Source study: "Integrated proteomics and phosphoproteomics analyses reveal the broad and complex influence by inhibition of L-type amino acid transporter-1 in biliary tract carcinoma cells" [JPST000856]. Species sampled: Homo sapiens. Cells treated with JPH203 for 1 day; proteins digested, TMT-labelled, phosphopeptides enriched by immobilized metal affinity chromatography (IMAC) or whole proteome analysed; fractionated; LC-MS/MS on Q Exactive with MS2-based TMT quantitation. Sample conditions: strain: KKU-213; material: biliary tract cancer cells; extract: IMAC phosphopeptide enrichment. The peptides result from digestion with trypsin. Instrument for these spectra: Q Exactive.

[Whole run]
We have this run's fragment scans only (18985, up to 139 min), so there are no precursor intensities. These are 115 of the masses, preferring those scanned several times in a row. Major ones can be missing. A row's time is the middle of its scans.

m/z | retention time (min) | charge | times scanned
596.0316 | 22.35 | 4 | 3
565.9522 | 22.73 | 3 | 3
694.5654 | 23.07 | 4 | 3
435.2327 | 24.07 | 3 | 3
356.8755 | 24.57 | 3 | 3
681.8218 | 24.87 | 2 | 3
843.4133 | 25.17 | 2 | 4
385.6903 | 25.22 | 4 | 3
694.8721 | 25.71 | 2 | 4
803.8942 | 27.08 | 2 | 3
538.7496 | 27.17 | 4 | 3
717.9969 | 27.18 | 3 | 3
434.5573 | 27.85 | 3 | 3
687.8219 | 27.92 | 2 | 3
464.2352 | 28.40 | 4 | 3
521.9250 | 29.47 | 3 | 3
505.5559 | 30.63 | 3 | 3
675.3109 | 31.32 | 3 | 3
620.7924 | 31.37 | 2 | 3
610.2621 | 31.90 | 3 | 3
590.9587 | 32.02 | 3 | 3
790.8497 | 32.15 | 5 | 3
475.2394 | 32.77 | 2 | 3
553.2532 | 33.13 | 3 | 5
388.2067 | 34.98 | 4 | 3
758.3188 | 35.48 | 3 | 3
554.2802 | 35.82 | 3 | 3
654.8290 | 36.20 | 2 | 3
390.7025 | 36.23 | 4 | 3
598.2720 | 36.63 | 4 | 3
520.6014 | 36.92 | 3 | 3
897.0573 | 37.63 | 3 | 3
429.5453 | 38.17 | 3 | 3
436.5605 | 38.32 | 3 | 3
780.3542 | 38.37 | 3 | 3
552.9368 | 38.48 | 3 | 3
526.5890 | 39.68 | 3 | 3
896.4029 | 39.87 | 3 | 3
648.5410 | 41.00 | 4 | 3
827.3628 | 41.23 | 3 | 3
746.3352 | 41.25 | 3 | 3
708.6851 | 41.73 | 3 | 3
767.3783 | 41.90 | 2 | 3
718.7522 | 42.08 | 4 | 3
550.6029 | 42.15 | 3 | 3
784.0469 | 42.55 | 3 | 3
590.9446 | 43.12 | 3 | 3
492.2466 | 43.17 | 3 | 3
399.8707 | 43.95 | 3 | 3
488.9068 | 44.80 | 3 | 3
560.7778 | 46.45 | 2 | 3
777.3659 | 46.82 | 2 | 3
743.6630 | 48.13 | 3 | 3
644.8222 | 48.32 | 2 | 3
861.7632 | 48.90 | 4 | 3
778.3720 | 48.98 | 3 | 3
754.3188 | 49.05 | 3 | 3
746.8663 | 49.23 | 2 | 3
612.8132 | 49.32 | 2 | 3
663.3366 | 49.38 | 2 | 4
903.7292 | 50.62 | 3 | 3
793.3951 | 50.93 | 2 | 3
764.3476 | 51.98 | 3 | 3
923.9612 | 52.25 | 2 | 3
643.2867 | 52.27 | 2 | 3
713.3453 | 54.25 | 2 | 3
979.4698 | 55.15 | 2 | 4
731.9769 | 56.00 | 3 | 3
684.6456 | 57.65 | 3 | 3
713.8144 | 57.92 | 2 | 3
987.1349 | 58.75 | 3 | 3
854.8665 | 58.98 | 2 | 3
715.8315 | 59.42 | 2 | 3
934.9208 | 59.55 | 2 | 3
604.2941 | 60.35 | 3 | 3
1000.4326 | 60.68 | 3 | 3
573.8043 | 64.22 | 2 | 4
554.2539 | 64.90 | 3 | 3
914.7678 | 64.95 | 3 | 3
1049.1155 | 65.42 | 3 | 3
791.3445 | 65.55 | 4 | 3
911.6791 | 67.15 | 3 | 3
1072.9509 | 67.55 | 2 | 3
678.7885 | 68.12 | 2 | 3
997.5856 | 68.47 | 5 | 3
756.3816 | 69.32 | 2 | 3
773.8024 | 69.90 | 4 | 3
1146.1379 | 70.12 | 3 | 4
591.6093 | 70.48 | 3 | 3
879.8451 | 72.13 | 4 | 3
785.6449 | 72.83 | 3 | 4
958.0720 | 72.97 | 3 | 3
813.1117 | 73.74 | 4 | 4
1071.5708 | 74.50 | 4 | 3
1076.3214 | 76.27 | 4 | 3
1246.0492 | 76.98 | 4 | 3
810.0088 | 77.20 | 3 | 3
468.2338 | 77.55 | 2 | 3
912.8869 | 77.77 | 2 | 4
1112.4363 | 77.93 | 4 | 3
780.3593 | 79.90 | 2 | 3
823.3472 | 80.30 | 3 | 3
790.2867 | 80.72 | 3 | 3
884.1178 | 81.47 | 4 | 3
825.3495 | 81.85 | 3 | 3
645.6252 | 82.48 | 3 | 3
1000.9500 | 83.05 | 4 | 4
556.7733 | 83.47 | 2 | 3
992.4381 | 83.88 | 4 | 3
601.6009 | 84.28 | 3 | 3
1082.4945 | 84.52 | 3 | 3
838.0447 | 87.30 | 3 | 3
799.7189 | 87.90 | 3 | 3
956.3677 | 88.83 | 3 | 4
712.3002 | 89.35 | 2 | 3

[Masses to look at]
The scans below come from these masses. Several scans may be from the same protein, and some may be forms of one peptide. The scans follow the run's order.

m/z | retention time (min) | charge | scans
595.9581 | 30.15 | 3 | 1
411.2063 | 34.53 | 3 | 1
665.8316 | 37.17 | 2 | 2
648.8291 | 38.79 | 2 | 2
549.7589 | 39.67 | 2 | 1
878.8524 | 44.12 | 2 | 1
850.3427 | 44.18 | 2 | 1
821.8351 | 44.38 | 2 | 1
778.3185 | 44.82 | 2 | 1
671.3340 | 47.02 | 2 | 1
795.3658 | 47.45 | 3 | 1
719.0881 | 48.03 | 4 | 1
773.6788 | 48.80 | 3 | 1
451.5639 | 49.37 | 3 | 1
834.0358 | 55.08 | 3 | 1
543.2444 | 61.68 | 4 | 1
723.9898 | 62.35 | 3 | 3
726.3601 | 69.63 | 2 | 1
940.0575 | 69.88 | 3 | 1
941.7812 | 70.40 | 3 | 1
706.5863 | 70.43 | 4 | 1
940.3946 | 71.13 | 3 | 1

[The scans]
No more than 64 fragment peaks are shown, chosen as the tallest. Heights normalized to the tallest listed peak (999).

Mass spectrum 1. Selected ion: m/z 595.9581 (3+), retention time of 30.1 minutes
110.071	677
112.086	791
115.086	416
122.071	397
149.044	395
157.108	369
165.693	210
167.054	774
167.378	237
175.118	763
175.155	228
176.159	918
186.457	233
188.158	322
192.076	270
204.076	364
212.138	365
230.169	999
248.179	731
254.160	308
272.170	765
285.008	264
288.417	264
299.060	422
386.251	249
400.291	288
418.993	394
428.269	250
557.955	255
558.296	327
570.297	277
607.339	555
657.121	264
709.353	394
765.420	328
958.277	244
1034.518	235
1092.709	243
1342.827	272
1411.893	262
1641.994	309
Candidate: none found

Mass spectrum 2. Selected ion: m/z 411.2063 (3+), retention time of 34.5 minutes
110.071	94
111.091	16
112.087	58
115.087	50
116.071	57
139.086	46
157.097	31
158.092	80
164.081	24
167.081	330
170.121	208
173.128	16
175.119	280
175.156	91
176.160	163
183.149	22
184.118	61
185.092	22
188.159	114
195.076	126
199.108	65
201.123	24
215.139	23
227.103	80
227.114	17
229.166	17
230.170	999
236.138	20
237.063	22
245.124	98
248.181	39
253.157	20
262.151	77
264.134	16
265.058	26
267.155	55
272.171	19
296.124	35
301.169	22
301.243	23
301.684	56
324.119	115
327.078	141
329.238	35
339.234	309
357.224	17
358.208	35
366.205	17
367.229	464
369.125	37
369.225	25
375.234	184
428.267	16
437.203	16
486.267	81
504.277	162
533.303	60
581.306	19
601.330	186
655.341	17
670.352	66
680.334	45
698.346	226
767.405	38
Candidate: (+229.16)-HPS(+79.97)PELSR (prob. 99%)
Assignments: 110.07 immonium H | 112.09 immonium R-NH3 | 158.09 y1-NH3 | 175.12 y1 | 184.12 b1^2 | 230.17 cleaved tag | 245.12 y2-NH3 | 262.15 y2 | 267.16 b3-H3PO4^2 | 301.17 y5^2 | 339.23 a1 | 357.22 y3-H2O | 358.21 y3-NH3 | 367.23 b1 | 375.23 y3 | 486.27 y4-H2O | 504.28 y4 | 533.30 b3-H3PO4 | 601.33 y5 | 670.35 y6-H3PO4 | 767.41 y7-H3PO4

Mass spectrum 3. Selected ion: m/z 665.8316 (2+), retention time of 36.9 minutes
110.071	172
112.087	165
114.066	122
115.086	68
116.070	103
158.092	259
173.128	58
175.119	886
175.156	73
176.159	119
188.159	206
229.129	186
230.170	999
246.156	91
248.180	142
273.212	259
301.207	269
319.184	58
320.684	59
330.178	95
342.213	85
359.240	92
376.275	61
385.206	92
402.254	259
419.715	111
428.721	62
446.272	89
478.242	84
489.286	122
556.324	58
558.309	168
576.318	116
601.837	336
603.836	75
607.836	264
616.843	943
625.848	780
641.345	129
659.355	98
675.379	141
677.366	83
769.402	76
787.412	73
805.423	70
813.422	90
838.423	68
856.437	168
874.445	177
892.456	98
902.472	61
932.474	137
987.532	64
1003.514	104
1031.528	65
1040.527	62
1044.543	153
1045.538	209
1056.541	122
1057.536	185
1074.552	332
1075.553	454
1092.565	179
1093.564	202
Candidate: (+229.16)-ATSSTQS(+79.97)LAR (prob. 80%); (+229.16)-ATSS(+79.97)TQSLAR (prob. 15%)
Assignments (best match): 112.09 immonium R-NH3 | 158.09 y1-NH3 | 175.12 y1 | 229.13 y2-NH3 | 230.17 cleaved tag | 246.16 y2 | 273.21 a1 | 301.21 b1 | 342.21 y3-NH3 | 359.24 y3 | 402.25 b2 | 489.29 b3 | 556.32 y5-H3PO4 | 558.31 b4-H2O | 576.32 b4 | 616.84 precursor-H3PO4^2 | 659.36 b5-H2O | 677.37 b5 | 787.41 b6-H2O | 805.42 b6 | 874.45 b7-H3PO4 | 932.47 y9-H3PO4 | 987.53 b8-H3PO4

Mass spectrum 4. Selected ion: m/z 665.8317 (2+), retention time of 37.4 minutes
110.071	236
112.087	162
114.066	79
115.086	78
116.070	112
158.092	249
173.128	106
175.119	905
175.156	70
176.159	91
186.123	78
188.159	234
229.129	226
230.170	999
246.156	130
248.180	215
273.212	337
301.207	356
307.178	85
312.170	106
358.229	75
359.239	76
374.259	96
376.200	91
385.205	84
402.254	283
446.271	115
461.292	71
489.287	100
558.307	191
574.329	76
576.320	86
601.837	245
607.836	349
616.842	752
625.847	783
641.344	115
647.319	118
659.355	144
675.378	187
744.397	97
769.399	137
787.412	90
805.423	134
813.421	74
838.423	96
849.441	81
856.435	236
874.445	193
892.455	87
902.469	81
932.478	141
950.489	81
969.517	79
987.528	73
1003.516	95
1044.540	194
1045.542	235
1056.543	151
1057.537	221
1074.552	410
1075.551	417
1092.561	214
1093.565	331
Candidate: (+229.16)-ATSS(+79.97)TQSLAR (prob. 85%); (+229.16)-ATSST(+79.97)QSLAR (prob. 15%)
Assignments (best match): 112.09 immonium R-NH3 | 158.09 y1-NH3 | 175.12 y1 | 229.13 y2-NH3 | 230.17 cleaved tag | 246.16 y2 | 273.21 a1 | 301.21 b1 | 359.24 y3 | 374.26 a2 | 402.25 b2 | 446.27 y4 | 461.29 a3 | 489.29 b3 | 558.31 b4-H3PO4 | 574.33 y5 | 616.84 precursor-H3PO4^2 | 659.36 b5-H3PO4 | 675.38 y6 | 744.40 y7-H3PO4 | 787.41 b6-H3PO4 | 874.45 b7-H3PO4 | 932.48 y9-H3PO4 | 987.53 b8-H3PO4

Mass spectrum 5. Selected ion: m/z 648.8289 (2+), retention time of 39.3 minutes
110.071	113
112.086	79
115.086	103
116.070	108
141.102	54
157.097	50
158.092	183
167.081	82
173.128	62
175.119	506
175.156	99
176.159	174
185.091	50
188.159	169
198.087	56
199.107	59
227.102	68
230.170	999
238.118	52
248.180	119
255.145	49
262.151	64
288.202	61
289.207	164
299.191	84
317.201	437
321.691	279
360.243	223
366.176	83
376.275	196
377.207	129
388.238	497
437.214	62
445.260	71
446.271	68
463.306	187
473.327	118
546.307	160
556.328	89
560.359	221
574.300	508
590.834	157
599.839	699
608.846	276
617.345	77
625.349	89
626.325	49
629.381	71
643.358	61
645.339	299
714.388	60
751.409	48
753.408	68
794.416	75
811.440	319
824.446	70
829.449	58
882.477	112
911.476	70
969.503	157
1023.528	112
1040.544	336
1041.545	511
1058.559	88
Candidate: (+229.16)-SAPAS(+79.97)QASLR (prob. 98%)
Assignments: 112.09 immonium R-NH3 | 158.09 y1-NH3 | 175.12 y1 | 230.17 cleaved tag | 288.20 y2 | 289.21 a1 | 317.20 b1 | 360.24 a2 | 388.24 b2 | 446.27 y4 | 556.33 b4 | 599.84 precursor-H3PO4^2 | 625.35 b5-H3PO4 | 714.39 y7-H3PO4 | 753.41 b6-H3PO4 | 811.44 y8-H3PO4 | 824.45 b7-H3PO4 | 882.48 y9-H3PO4 | 911.48 b8-H3PO4

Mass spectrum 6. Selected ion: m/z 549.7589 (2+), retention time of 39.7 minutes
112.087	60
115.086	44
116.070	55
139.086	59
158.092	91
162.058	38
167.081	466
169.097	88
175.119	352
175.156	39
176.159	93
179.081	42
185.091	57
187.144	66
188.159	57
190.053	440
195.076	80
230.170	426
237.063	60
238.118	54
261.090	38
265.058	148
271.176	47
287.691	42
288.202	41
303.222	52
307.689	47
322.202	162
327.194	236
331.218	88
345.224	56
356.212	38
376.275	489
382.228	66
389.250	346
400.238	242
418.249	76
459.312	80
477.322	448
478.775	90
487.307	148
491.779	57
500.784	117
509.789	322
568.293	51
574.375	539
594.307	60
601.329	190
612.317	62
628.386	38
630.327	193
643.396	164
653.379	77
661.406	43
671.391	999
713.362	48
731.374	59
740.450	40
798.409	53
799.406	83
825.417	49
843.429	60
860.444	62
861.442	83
Candidate: (+42.01)-M(+15.99)APS(+79.97)PTK(+229.16) (prob. 99%)
Assignments: 162.06 a1 | 190.05 b1 | 230.17 cleaved tag | 261.09 b2 | 322.20 y4-H3PO4^2 | 376.28 y1 | 459.31 y2-H2O | 477.32 y2 | 574.38 y3 | 643.40 y4-H3PO4 | 740.45 y5-H3PO4

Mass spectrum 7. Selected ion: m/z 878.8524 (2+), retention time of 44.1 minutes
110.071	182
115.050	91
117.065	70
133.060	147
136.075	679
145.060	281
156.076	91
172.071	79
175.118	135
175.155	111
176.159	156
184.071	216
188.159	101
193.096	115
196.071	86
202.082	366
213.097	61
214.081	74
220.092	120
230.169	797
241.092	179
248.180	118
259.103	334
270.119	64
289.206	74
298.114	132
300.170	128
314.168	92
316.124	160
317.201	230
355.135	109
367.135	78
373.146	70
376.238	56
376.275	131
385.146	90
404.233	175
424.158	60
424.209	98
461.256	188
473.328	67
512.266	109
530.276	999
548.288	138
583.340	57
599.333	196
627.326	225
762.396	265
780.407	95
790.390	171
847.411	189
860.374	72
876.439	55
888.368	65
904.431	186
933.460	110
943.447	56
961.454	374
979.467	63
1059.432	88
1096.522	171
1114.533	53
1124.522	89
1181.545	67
Candidate: (+229.16)-SSGS(+79.97)PYGGGYGSGGGSGG (prob. 90%)
Assignments: 115.05 y2-H2O | 117.07 SG-CO internal | 133.06 y2 | 136.08 immonium Y | 145.06 SG internal | 172.07 GGG internal | 202.08 y3-H2O | 220.09 y3 | 230.17 cleaved tag | 259.10 y4-H2O | 289.21 a1 | 316.12 y5-H2O | 317.20 b1 | 373.15 y6-H2O | 376.24 a2 | 404.23 b2 | 461.26 b3 | 530.28 b4-H3PO4 | 627.33 b5-H3PO4 | 790.39 b6-H3PO4 | 847.41 b7-H3PO4 | 860.37 a6 | 888.37 b6 | 904.43 b8-H3PO4 | 961.45 b9-H3PO4 | 1059.43 b9 | 1124.52 b10-H3PO4 | 1181.55 b11-H3PO4

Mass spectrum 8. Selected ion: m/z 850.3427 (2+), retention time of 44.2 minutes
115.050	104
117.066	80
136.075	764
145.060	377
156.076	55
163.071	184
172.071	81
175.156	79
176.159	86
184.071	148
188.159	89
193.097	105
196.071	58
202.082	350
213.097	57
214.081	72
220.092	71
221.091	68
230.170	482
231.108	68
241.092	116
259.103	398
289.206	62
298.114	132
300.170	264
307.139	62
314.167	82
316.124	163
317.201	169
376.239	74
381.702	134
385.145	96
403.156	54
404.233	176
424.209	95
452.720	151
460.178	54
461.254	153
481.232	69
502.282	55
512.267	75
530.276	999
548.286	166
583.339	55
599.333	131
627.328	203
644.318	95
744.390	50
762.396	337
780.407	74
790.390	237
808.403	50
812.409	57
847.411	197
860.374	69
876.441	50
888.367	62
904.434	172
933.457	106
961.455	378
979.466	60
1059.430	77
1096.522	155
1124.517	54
Against scan 7, the neutral mass is about 57.02 Da lighter. Recurring here: that scan's b1, b2, b3, b6 and b9. Moved by the same mass: that scan's y3 to 163.07 (y2 here).
Candidate: (+229.16)-SSGS(+79.97)PYGGGYGSGGGSG (prob. 99%)
Assignments: 115.05 GG internal | 136.08 immonium Y | 145.06 y2-H2O | 163.07 y2 | 172.07 GGG internal | 193.10 YG-CO internal | 202.08 y3-H2O | 220.09 y3 | 221.09 YG internal | 230.17 cleaved tag | 259.10 y4-H2O | 289.21 a1 | 316.12 y5-H2O | 317.20 b1 | 376.24 a2 | 403.16 y6-H2O | 404.23 b2 | 460.18 y7-H2O | 461.25 b3 | 530.28 b4-H3PO4 | 627.33 b5-H3PO4 | 790.39 b6-H3PO4 | 847.41 b7-H3PO4 | 860.37 a6 | 888.37 b6 | 904.43 b8-H3PO4 | 961.46 b9-H3PO4 | 1059.43 b9 | 1124.52 b10-H3PO4

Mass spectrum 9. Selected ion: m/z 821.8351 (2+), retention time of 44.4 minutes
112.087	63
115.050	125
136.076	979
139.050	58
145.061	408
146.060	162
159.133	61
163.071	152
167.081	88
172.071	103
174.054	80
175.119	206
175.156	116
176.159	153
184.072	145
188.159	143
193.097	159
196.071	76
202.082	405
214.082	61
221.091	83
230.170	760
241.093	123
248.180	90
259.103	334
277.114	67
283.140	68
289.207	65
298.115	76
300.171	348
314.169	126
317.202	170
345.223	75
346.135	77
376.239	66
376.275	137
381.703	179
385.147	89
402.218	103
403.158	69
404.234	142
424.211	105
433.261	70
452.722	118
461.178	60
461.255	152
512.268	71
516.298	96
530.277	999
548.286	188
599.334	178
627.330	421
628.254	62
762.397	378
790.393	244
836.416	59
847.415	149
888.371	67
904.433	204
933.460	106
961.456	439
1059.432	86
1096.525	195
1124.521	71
Compared with scan 8, the neutral mass is about 57.02 Da lighter. Shared peaks include that scan's b1, b2, b3, b6 and b9. Shifted by that mass: that scan's y3 to 163.07 (y2 here).
Candidate: (+229.16)-SSGS(+79.97)PYGGGYGSGGGS (prob. 99%)
Assignments: 115.05 GG internal | 136.08 immonium Y | 145.06 y2-H2O | 163.07 y2 | 172.07 GGG internal | 193.10 YG-CO internal | 202.08 y3-H2O | 221.09 YG internal | 230.17 cleaved tag | 259.10 y4-H2O | 277.11 y4 | 289.21 a1 | 317.20 b1 | 346.14 y5-H2O | 376.24 a2 | 403.16 y6-H2O | 404.23 b2 | 433.26 a3 | 461.26 b3 | 530.28 b4-H3PO4 | 627.33 b5-H3PO4 | 628.25 b4 | 790.39 b6-H3PO4 | 847.42 b7-H3PO4 | 888.37 b6 | 904.43 b8-H3PO4 | 961.46 b9-H3PO4 | 1059.43 b9 | 1124.52 b10-H3PO4

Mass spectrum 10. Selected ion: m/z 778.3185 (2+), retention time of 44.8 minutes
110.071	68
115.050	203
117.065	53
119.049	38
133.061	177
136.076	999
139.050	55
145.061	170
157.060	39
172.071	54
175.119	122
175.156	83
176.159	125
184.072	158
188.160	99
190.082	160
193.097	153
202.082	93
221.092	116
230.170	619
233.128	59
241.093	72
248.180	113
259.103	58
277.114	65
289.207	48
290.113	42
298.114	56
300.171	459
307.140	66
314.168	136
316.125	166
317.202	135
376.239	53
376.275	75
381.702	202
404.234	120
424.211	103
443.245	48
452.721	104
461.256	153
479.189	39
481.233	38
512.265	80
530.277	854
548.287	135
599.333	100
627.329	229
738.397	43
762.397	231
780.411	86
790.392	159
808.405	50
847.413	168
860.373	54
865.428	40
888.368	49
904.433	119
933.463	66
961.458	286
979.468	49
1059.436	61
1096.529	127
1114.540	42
Compared with scan 9, the neutral mass is about 87.03 Da lighter. Recurring here: scan 9's b1, b2, b3, b6 and b9. Moved by the same mass: that scan's y4 to 190.08 (y3 here).
Candidate: (+229.16)-SSGS(+79.97)PYGGGYGSGGG (prob. 99%)
Assignments: 115.05 y2-H2O | 117.07 SG-CO internal | 133.06 y2 | 136.08 immonium Y | 145.06 SG internal | 172.07 y3-H2O | 184.07 GSG-H2O internal | 190.08 y3 | 193.10 YG-CO internal | 202.08 GSG internal | 221.09 YG internal | 230.17 cleaved tag | 259.10 y4-H2O | 277.11 y4 | 289.21 a1 | 316.13 y5-H2O | 317.20 b1 | 376.24 a2 | 404.23 b2 | 443.25 b3-H2O | 461.26 b3 | 479.19 y6-H2O | 530.28 b4-H3PO4 | 627.33 b5-H3PO4 | 790.39 b6-H3PO4 | 847.41 b7-H3PO4 | 860.37 a6 | 888.37 b6 | 904.43 b8-H3PO4 | 961.46 b9-H3PO4 | 1059.44 b9

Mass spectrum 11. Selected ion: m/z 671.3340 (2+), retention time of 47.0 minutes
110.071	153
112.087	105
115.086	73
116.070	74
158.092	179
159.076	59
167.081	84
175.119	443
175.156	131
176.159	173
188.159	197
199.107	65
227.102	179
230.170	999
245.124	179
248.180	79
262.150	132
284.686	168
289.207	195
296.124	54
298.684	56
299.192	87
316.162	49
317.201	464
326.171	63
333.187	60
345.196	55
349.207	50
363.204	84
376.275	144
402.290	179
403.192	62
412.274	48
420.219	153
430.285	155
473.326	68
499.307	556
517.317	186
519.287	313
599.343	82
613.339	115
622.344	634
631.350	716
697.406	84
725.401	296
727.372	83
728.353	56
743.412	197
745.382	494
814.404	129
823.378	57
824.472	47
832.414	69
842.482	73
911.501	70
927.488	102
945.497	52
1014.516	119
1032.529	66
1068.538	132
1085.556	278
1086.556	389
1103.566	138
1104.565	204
Candidate: (+229.16)-SIS(+79.97)PEVSASR (prob. 99%)
Assignments: 112.09 immonium R-NH3 | 158.09 y1-NH3 | 159.08 SA internal | 175.12 y1 | 199.11 PE-CO internal | 227.10 PE internal | 230.17 cleaved tag | 245.12 y2-NH3 | 262.15 y2 | 289.21 a1 | 316.16 y3-NH3 | 317.20 b1 | 326.17 PEV internal | 333.19 y3 | 402.29 a2 | 403.19 y4-NH3 | 412.27 b2-H2O | 420.22 y4 | 430.29 b2 | 499.31 b3-H3PO4 | 519.29 y5 | 622.34 precursor-H3PO4^2 | 725.40 b5-H3PO4 | 727.37 y7-H2O | 728.35 y7-NH3 | 745.38 y7 | 814.40 y8-H3PO4 | 823.38 b5 | 824.47 b6-H3PO4 | 911.50 b7-H3PO4 | 927.49 y9-H3PO4

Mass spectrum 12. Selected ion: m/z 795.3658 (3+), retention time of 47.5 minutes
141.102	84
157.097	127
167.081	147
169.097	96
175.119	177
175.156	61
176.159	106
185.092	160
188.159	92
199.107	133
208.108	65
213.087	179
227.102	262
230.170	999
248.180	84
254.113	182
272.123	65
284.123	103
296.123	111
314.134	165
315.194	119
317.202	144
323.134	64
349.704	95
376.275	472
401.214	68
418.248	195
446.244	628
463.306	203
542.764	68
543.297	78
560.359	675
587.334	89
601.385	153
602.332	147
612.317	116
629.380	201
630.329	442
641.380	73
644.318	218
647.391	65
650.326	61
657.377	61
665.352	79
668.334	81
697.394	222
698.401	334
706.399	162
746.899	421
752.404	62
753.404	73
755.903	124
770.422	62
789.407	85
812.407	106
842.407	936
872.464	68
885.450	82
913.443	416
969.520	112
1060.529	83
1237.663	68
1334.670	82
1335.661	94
Candidate: (+229.16)-SEPSPDAPESPSSC(+57.02)S(+79.97)PSK(+229.16) (prob. 70%); (+229.16)-SEPSPDAPES(+79.97)PSSC(+57.02)SPSK(+229.16) (prob. 15%); (+229.16)-SEPSPDAPESPSS(+79.97)C(+57.02)SPSK(+229.16) (prob. 10%); (+229.16)-SEPSPDAPESPS(+79.97)SC(+57.02)SPSK(+229.16) (prob. 5%)
Assignments (best match): 141.10 AP-CO internal | 157.10 PS-CO internal | 167.08 PS-H2O internal | 169.10 AP internal | 185.09 PS internal | 199.11 EP-CO internal | 213.09 PD internal | 227.10 EP internal | 230.17 cleaved tag | 254.11 SPS-H2O internal | 272.12 SPS internal | 284.12 PDA internal | 296.12 EPS-H2O internal | 314.13 EPS internal | 315.19 y4-H3PO4^2 | 317.20 b1 | 376.28 y1 | 418.25 a2 | 446.24 b2 | 463.31 y2 | 543.30 b3 | 560.36 y3 | 602.33 a4 | 612.32 b4-H2O | 629.38 y4-H3PO4 | 630.33 b4 | 789.41 y5-H3PO4 | 842.41 b6 | 885.45 a7 | 913.44 b7 | 1060.53 y8-H3PO4

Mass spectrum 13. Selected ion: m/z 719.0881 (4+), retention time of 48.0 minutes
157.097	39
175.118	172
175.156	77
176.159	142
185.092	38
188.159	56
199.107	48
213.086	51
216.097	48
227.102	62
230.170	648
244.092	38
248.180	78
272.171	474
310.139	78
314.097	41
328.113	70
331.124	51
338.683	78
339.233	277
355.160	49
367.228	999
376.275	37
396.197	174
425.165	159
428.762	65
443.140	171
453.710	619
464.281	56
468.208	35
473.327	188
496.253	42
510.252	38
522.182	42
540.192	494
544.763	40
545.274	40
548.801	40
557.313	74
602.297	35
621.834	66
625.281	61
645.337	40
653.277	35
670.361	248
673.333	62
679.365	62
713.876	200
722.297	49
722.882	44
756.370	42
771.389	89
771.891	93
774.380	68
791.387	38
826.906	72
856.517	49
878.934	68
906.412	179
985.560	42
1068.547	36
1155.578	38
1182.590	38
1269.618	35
Candidate: (+229.16)-HPPDDDLSQDSPEQEASK(+229.16)S(+79.97)PR (prob. 90%); (+229.16)-HPPDDDLSQDSPEQEAS(+79.97)K(+229.16)SPR (prob. 5%)
Assignments (best match): 157.10 SP-CO internal | 175.12 y1 | 185.09 SP internal | 199.11 PE-CO internal | 213.09 PD internal | 216.10 SQ internal | 227.10 PE internal | 230.17 cleaved tag | 244.09 QD internal | 272.17 y2 | 310.14 PPD internal | 328.11 PDD internal | 331.12 SQD internal | 338.68 b4^2 | 339.23 a1 | 355.16 PEQ internal | 367.23 b1 | 396.20 b5^2 | 425.17 PPDD internal | 428.76 y6-H3PO4^2 | 443.14 PDDD internal | 453.71 b6^2 | 464.28 b2 | 510.25 b7^2 | 540.19 PPDDD internal | 544.76 b8-H2O^2 | 557.31 y8-H3PO4^2 | 621.83 y9-H3PO4^2 | 653.28 PPDDDL internal | 670.36 y10-H3PO4^2 | 713.88 y11-H3PO4^2 | 771.39 y12-H3PO4^2 | 771.89 y12-H3PO4^2 isotope | 791.39 b5 | 856.52 y6-H3PO4 | 878.93 y14-H3PO4^2 | 906.41 b6 | 985.56 y7-H3PO4

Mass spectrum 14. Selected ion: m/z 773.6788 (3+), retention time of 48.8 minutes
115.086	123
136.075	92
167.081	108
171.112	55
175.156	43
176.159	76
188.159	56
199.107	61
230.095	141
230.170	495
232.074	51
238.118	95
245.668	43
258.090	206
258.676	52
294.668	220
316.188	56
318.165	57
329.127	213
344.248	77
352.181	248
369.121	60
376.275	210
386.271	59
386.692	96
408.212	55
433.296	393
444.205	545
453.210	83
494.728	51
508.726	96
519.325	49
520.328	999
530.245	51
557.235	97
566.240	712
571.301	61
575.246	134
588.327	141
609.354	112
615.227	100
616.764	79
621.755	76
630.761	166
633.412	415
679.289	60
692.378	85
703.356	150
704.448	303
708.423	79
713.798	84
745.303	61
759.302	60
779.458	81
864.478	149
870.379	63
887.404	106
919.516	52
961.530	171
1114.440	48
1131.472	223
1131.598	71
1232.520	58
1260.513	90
Candidate: (+229.16)-RSDDS(+79.97)DEDEPC(+57.02)AISGK(+229.16) (prob. 99%)
Assignments: 230.10 PC(+57.02)-CO internal | 230.17 cleaved tag | 232.07 C(+57.02)A internal | 258.09 PC(+57.02) internal | 294.67 b3^2 | 329.13 PC(+57.02)A internal | 352.18 b4^2 | 376.28 y1 | 386.27 b1 | 386.69 b5-H3PO4^2 | 433.30 y2 | 444.21 b6-H3PO4^2 | 508.73 b7-H3PO4^2 | 520.33 y3 | 566.24 b8-H3PO4^2 | 571.30 b3-NH3 | 588.33 b3 | 615.23 b8^2 | 630.76 b9-H3PO4^2 | 633.41 y4 | 679.29 b10-H3PO4^2 | 703.36 b4 | 704.45 y5 | 759.30 b11-H3PO4^2 | 864.48 y6 | 887.40 b6-H3PO4 | 961.53 y7 | 1131.47 b8-H3PO4 | 1260.51 b9-H3PO4

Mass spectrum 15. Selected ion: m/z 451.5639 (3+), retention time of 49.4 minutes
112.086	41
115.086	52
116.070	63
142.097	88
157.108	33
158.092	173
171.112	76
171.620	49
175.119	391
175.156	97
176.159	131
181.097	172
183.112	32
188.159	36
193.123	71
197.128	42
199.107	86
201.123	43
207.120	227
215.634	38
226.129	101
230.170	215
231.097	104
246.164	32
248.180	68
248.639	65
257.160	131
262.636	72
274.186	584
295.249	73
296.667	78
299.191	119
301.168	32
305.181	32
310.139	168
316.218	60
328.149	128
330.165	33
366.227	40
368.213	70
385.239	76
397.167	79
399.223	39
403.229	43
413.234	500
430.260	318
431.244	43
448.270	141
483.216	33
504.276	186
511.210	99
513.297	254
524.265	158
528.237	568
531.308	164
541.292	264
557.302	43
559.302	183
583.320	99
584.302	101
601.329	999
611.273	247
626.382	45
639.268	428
Candidate: (+229.16)-S(+79.97)NQIPTEVR (prob. 99%)
Assignments: 112.09 immonium R-NH3 | 157.11 y1-H2O | 158.09 y1-NH3 | 171.11 PT-CO internal | 175.12 y1 | 181.10 PT-H2O internal | 199.11 PT internal | 230.17 cleaved tag | 231.10 TE internal | 257.16 y2-NH3 | 274.19 y2 | 301.17 y5^2 | 310.14 PTE-H2O internal | 328.15 PTE internal | 330.17 TEV internal | 397.17 b1 | 403.23 y3 | 413.23 b2-H3PO4 | 483.22 a2 | 504.28 y4 | 511.21 b2 | 541.29 b3-H3PO4 | 583.32 y5-H2O | 584.30 y5-NH3 | 601.33 y5 | 611.27 a3 | 639.27 b3

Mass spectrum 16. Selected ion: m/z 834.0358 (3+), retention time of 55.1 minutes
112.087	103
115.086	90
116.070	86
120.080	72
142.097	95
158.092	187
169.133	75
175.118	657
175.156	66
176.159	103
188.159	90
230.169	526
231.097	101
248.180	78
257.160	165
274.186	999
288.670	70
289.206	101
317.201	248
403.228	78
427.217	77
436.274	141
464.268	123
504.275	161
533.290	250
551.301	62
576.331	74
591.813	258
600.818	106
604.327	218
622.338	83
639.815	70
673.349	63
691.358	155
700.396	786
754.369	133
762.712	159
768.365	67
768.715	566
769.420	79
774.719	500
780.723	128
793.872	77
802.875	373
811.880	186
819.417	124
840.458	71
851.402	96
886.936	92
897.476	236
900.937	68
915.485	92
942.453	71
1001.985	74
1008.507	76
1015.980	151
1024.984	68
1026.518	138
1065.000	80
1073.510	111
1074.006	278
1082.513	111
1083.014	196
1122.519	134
Candidate: (+229.16)-SFSAS(+79.97)QSTDREGAS(+79.97)PVTEVR (prob. 65%); (+229.16)-SFSASQS(+79.97)TDREGAS(+79.97)PVTEVR (prob. 20%); (+229.16)-SFSASQST(+79.97)DREGAS(+79.97)PVTEVR (prob. 15%)
Assignments (best match): 112.09 immonium R-NH3 | 120.08 immonium F | 158.09 y1-NH3 | 175.12 y1 | 230.17 cleaved tag | 231.10 TE internal | 257.16 y2-NH3 | 274.19 y2 | 289.21 a1 | 317.20 b1 | 403.23 y3 | 427.22 PVTE internal | 436.27 a2 | 464.27 b2 | 504.28 y4 | 533.29 b3-H2O | 551.30 b3 | 591.81 y11-H3PO4^2 | 604.33 b4-H2O | 622.34 b4 | 639.82 b10-H3PO4^2 | 691.36 b5-H3PO4 | 700.40 y6 | 768.37 b13-H3PO4^2 | 769.42 y7-H3PO4 | 819.42 b6-H3PO4 | 840.46 y8-H3PO4 | 897.48 y9-H3PO4 | 1026.52 y10-H3PO4 | 1122.52 b9-H3PO4

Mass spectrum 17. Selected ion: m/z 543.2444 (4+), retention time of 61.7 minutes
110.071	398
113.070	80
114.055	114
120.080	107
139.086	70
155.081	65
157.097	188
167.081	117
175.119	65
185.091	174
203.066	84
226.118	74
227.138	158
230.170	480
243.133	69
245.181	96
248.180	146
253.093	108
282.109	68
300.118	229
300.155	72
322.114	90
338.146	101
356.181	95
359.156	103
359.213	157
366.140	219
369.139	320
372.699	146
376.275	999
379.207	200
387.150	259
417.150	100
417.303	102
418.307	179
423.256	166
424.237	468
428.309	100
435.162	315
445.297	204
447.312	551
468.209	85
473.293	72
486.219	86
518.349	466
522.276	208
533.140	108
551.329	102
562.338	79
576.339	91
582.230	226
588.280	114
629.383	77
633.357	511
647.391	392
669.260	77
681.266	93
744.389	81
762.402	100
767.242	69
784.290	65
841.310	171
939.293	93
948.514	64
Candidate: (+42.01)-ADHS(+79.97)FSDGVPSDSVEAAK(+229.16) (prob. 95%)
Assignments: 110.07 immonium H | 114.06 b1 | 120.08 immonium F | 157.10 GV internal | 167.08 PS-H2O internal | 185.09 PS internal | 203.07 SD internal | 230.17 cleaved tag | 253.09 DH internal | 282.11 PSD-H2O internal | 300.12 PSD internal | 300.16 VEA internal | 338.15 a3 | 359.16 SDGV internal | 366.14 b3 | 376.28 y1 | 387.15 PSDS internal | 435.16 b4-H3PO4 | 447.31 y2 | 486.22 PSDSV internal | 518.35 y3 | 533.14 b4 | 582.23 b5-H3PO4 | 629.38 y4-H2O | 647.39 y4 | 669.26 b6-H3PO4 | 767.24 b6 | 784.29 b7-H3PO4 | 841.31 b8-H3PO4 | 939.29 b8 | 948.51 y7

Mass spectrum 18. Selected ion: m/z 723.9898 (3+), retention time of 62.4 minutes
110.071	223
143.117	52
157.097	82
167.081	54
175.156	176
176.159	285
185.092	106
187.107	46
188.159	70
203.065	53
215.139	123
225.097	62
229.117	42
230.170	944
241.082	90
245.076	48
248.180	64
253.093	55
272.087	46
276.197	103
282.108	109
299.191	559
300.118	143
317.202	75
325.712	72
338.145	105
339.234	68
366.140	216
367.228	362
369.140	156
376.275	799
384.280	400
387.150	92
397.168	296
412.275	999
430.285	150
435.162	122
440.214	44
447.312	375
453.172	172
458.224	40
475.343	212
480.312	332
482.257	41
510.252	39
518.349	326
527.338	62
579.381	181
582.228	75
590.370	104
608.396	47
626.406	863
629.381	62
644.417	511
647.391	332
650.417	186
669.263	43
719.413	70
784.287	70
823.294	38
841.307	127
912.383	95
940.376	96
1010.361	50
The same neutral mass as scan 17, at another charge. A modification may sit on another residue here, which would move the fragments between the two sites. Recurring here: scan 17's b3, y1, y2, y3 and y4.
Candidate: (+42.01)-ADHSFS(+79.97)DGVPSDSVEAAK(+229.16) (prob. 70%); (+42.01)-ADHS(+79.97)FSDGVPSDSVEAAK(+229.16) (prob. 10%); (+42.01)-ADHSFSDGVPSDS(+79.97)VEAAK(+229.16) (prob. 10%); (+42.01)-ADHSFSDGVPS(+79.97)DSVEAAK(+229.16) (prob. 5%)
Assignments (best match): 110.07 immonium H | 230.17 cleaved tag | 282.11 PSD-H2O internal | 300.12 PSD internal | 338.15 a3 | 366.14 b3 | 376.28 y1 | 387.15 PSDS internal | 430.29 y2-NH3 | 435.16 b4-H2O | 447.31 y2 | 453.17 b4 | 518.35 y3 | 582.23 b5-H2O | 629.38 y4-H2O | 647.39 y4 | 669.26 b6-H3PO4 | 784.29 b7-H3PO4 | 841.31 b8-H3PO4 | 940.38 b9-H3PO4

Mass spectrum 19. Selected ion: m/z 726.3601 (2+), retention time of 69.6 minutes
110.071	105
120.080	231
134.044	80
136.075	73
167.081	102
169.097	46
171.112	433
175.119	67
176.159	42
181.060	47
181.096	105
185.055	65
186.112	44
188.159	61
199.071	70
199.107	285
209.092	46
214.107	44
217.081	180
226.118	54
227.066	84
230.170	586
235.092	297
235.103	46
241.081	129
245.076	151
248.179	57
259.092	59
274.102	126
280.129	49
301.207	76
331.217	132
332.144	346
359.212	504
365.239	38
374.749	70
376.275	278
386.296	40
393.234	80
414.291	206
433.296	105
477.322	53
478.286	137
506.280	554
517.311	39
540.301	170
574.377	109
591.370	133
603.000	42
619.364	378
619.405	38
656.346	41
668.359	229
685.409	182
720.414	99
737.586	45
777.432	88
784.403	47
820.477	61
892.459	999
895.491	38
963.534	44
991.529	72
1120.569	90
Candidate: (+229.16)-EFITGDVEPTD (prob. 99%)
Assignments: 120.08 immonium F | 134.04 y1 | 171.11 PT-CO internal | 181.10 PT-H2O internal | 199.11 PT internal | 217.08 y2-H2O | 230.17 cleaved tag | 235.09 y2 | 274.10 TGD internal | 331.22 a1 | 332.14 y3 | 359.21 b1 | 478.29 a2 | 506.28 b2 | 591.37 a3 | 619.36 b3 | 720.41 b4 | 777.43 b5 | 892.46 b6 | 963.53 a7 | 991.53 b7 | 1120.57 b8

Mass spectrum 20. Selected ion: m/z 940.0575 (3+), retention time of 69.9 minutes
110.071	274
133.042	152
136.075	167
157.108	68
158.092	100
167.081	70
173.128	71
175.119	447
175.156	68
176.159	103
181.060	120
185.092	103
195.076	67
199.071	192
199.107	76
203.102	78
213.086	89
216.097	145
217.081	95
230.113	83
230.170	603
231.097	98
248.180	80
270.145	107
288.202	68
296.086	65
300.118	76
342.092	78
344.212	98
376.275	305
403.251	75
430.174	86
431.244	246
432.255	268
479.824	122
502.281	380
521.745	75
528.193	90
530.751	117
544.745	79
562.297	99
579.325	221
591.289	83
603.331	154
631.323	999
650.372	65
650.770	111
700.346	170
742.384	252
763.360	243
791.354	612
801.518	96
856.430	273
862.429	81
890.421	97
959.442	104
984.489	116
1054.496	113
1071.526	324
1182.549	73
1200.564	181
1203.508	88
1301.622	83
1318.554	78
Candidate: (+229.16)-NSAEC(+57.02)VS(+79.97)EDDTTESQNYFGSLR (prob. 90%)
Assignments: 133.04 immonium C(cam) | 136.08 immonium Y | 157.11 y1-H2O | 158.09 y1-NH3 | 175.12 y1 | 185.09 TT-H2O internal | 199.07 DT-H2O internal | 203.10 TT internal | 213.09 TE-H2O internal | 216.10 SQ internal | 217.08 DT internal | 230.17 cleaved tag | 231.10 TE internal | 288.20 y2 | 344.21 b1 | 403.25 a2 | 431.24 b2 | 432.26 y4 | 502.28 b3 | 562.30 y5-NH3 | 579.33 y5 | 603.33 a4 | 631.32 b4 | 742.38 y6 | 763.36 a5 | 791.35 b5 | 856.43 y7 | 862.43 a6 | 890.42 b6 | 959.44 b7-H3PO4 | 984.49 y8 | 1054.50 y9-NH3 | 1071.53 y9 | 1182.55 y10-H2O | 1200.56 y10 | 1203.51 b9-H3PO4

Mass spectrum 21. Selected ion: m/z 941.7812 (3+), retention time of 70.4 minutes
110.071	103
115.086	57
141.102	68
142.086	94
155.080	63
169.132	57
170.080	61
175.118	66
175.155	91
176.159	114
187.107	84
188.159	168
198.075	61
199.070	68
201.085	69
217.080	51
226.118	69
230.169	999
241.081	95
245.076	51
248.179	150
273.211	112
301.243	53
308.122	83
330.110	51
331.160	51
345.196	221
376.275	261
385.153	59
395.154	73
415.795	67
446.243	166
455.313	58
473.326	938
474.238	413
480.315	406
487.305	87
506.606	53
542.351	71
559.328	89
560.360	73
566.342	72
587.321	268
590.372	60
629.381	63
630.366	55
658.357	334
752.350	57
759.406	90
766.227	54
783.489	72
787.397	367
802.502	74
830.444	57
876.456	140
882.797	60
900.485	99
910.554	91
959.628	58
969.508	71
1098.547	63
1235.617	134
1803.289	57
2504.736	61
Candidate: (+229.16)-DELAELS(+79.97)EAES(+79.97)EGDEK(+229.16)PK(+229.16) (prob. 99%)
Assignments: 201.09 AE internal | 217.08 DE-CO internal | 230.17 cleaved tag | 245.08 DE internal | 345.20 b1 | 376.28 y1 | 415.80 y3^2 | 446.24 a2 | 455.31 y2-H2O | 473.33 y2 | 474.24 b2 | 480.32 y4^2 | 487.31 EK(+229.16) internal | 559.33 a3 | 566.34 y6^2 | 587.32 b3 | 630.37 a4 | 658.36 b4 | 759.41 a5 | 787.40 b5 | 900.49 b6 | 959.63 y4 | 969.51 b7-H3PO4 | 1098.55 b8-H3PO4

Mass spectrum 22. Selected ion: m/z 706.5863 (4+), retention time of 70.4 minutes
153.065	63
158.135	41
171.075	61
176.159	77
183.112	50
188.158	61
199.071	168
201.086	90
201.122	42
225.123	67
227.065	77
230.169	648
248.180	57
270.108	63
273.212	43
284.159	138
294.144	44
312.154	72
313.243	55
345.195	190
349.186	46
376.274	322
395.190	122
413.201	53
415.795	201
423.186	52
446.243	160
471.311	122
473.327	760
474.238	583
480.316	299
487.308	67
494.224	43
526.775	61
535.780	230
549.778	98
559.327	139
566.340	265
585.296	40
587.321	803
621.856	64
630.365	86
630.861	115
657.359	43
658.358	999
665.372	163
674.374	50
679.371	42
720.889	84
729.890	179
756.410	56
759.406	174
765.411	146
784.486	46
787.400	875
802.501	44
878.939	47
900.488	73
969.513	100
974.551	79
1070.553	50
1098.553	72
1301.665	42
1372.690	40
The same neutral mass as scan 21, in a different charge state and at about the same time. The peaks in common include that scan's b4, b5, b6, y1, y2, y3^2, y4^2 and y6^2.
Candidate: (+229.16)-DELAELS(+79.97)EAES(+79.97)EGDEK(+229.16)PK(+229.16) (prob. 99%)
Assignments: 201.09 AE internal | 230.17 cleaved tag | 345.20 b1 | 376.27 y1 | 415.80 y3^2 | 446.24 a2 | 471.31 y4-H2O^2 | 473.33 y2 | 474.24 b2 | 480.32 y4^2 | 487.31 EK(+229.16) internal | 559.33 a3 | 566.34 y6^2 | 587.32 b3 | 621.86 y7-H2O^2 | 630.37 a4 | 630.86 y7^2 | 658.36 b4 | 665.37 y8-H3PO4^2 | 729.89 y9-H3PO4^2 | 759.41 a5 | 765.41 y10-H3PO4^2 | 787.40 b5 | 900.49 b6 | 969.51 b7-H3PO4 | 1098.55 b8-H3PO4

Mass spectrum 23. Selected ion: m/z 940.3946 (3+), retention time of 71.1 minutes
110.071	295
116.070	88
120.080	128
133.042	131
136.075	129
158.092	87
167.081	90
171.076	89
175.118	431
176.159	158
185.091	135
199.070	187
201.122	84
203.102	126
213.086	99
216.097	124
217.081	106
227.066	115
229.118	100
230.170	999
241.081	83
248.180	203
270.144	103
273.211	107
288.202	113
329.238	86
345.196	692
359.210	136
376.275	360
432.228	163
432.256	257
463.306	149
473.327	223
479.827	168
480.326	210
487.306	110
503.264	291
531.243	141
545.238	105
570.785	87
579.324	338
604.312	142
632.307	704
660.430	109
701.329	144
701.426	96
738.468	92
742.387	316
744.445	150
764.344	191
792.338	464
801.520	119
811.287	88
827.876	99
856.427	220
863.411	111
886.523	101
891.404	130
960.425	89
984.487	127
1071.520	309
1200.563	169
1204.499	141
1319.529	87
Compared with scan 20, this peptide measures about 1.01 Da heavier. Recurring here: that scan's y2, y4, y5, y6, y7, y8, y9 and y10.
Candidate: (+229.16)-N(+0.98)S(+79.97)AEC(+57.02)VSEDDTTESQNYFGSLR (prob. 90%)
Assignments: 120.08 immonium F | 133.04 immonium C(cam) | 136.08 immonium Y | 158.09 y1-NH3 | 175.12 y1 | 230.17 cleaved tag | 288.20 y2 | 345.20 b1 | 432.26 y4 | 579.32 y5 | 742.39 y6 | 856.43 y7 | 960.43 b7-H3PO4 | 984.49 y8 | 1071.52 y9 | 1200.56 y10 | 1204.50 b9-H3PO4 | 1319.53 b10-H3PO4

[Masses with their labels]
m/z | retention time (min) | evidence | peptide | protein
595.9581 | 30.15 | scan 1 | not assigned | -
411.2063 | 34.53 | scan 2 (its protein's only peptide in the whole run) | (+229.16)-HPS(+79.97)PELSR | MYCBP2 (rests on one peptide)
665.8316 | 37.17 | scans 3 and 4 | (+229.16)-ATSS(+79.97)TQSLAR (site uncertain) | NUMA1
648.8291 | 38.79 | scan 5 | (+229.16)-SAPAS(+79.97)QASLR | NUMA1
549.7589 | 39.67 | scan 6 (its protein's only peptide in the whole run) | (+42.01)-M(+15.99)APS(+79.97)PTK(+229.16) | RNPS1 (or a close relative) (rests on one peptide)
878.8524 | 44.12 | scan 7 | (+229.16)-SSGS(+79.97)PYGGGYGSGGGSGG | HNRNPA3
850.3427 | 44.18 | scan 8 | (+229.16)-SSGS(+79.97)PYGGGYGSGGGSG | HNRNPA3
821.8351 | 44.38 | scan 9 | (+229.16)-SSGS(+79.97)PYGGGYGSGGGS | HNRNPA3
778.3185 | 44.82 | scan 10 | (+229.16)-SSGS(+79.97)PYGGGYGSGGG | HNRNPA3
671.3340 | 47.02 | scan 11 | (+229.16)-SIS(+79.97)PEVSASR | ICE1
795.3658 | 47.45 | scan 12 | (+229.16)-SEPSPDAPESPSSC(+57.02)S(+79.97)PSK(+229.16) (site uncertain) | NHSL1
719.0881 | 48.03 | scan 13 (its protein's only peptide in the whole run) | (+229.16)-HPPDDDLSQDSPEQEASK(+229.16)S(+79.97)PR (site uncertain) | FOXJ2 (rests on one peptide)
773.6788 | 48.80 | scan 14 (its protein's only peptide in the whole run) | (+229.16)-RSDDS(+79.97)DEDEPC(+57.02)AISGK(+229.16) | DLC1 (rests on one peptide)
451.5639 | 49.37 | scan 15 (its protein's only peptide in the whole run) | (+229.16)-S(+79.97)NQIPTEVR | FUNDC2 (rests on one peptide)
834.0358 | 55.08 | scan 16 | (+229.16)-SFSAS(+79.97)QSTDREGAS(+79.97)PVTEVR (site uncertain) | ZBTB21
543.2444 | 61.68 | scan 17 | (+42.01)-ADHS(+79.97)FSDGVPSDSVEAAK(+229.16) | NAP1L4
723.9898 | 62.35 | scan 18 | (+42.01)-ADHSFS(+79.97)DGVPSDSVEAAK(+229.16) (site uncertain) | NAP1L4
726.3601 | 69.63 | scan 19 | (+229.16)-EFITGDVEPTD | NAP1L4
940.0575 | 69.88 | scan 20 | (+229.16)-NSAEC(+57.02)VS(+79.97)EDDTTESQNYFGSLR | ICE1
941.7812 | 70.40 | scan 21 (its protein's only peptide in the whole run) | (+229.16)-DELAELS(+79.97)EAES(+79.97)EGDEK(+229.16)PK(+229.16) | CHD9 (rests on one peptide)
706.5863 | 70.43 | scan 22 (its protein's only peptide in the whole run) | (+229.16)-DELAELS(+79.97)EAES(+79.97)EGDEK(+229.16)PK(+229.16) | CHD9 (rests on one peptide)
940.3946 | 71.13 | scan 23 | (+229.16)-N(+0.98)S(+79.97)AEC(+57.02)VSEDDTTESQNYFGSLR | ICE1

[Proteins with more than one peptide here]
- Scans 3, 4 and 5: 2 peptides of Nuclear mitotic apparatus protein 1 (NUMA1, Q14980). These scans cover residues 1840-1859 of its 2115 residues.
- Scans 7, 8, 9 and 10: 4 peptides of Heterogeneous nuclear ribonucleoprotein A3 (HNRNPA3, P51991). These scans cover residues 355-372 of its 378 residues.
- Scans 11, 20 and 23: 2 peptides of Little elongation complex subunit 1 (ICE1, Q9Y2F5). These scans cover residues 387-408 and 923-932 of its 2266 residues.
- Scans 17, 18 and 19: 2 peptides of Nucleosome assembly protein 1-like 4 (NAP1L4, Q99733). These scans cover residues 2-19 and 108-118 of its 375 residues.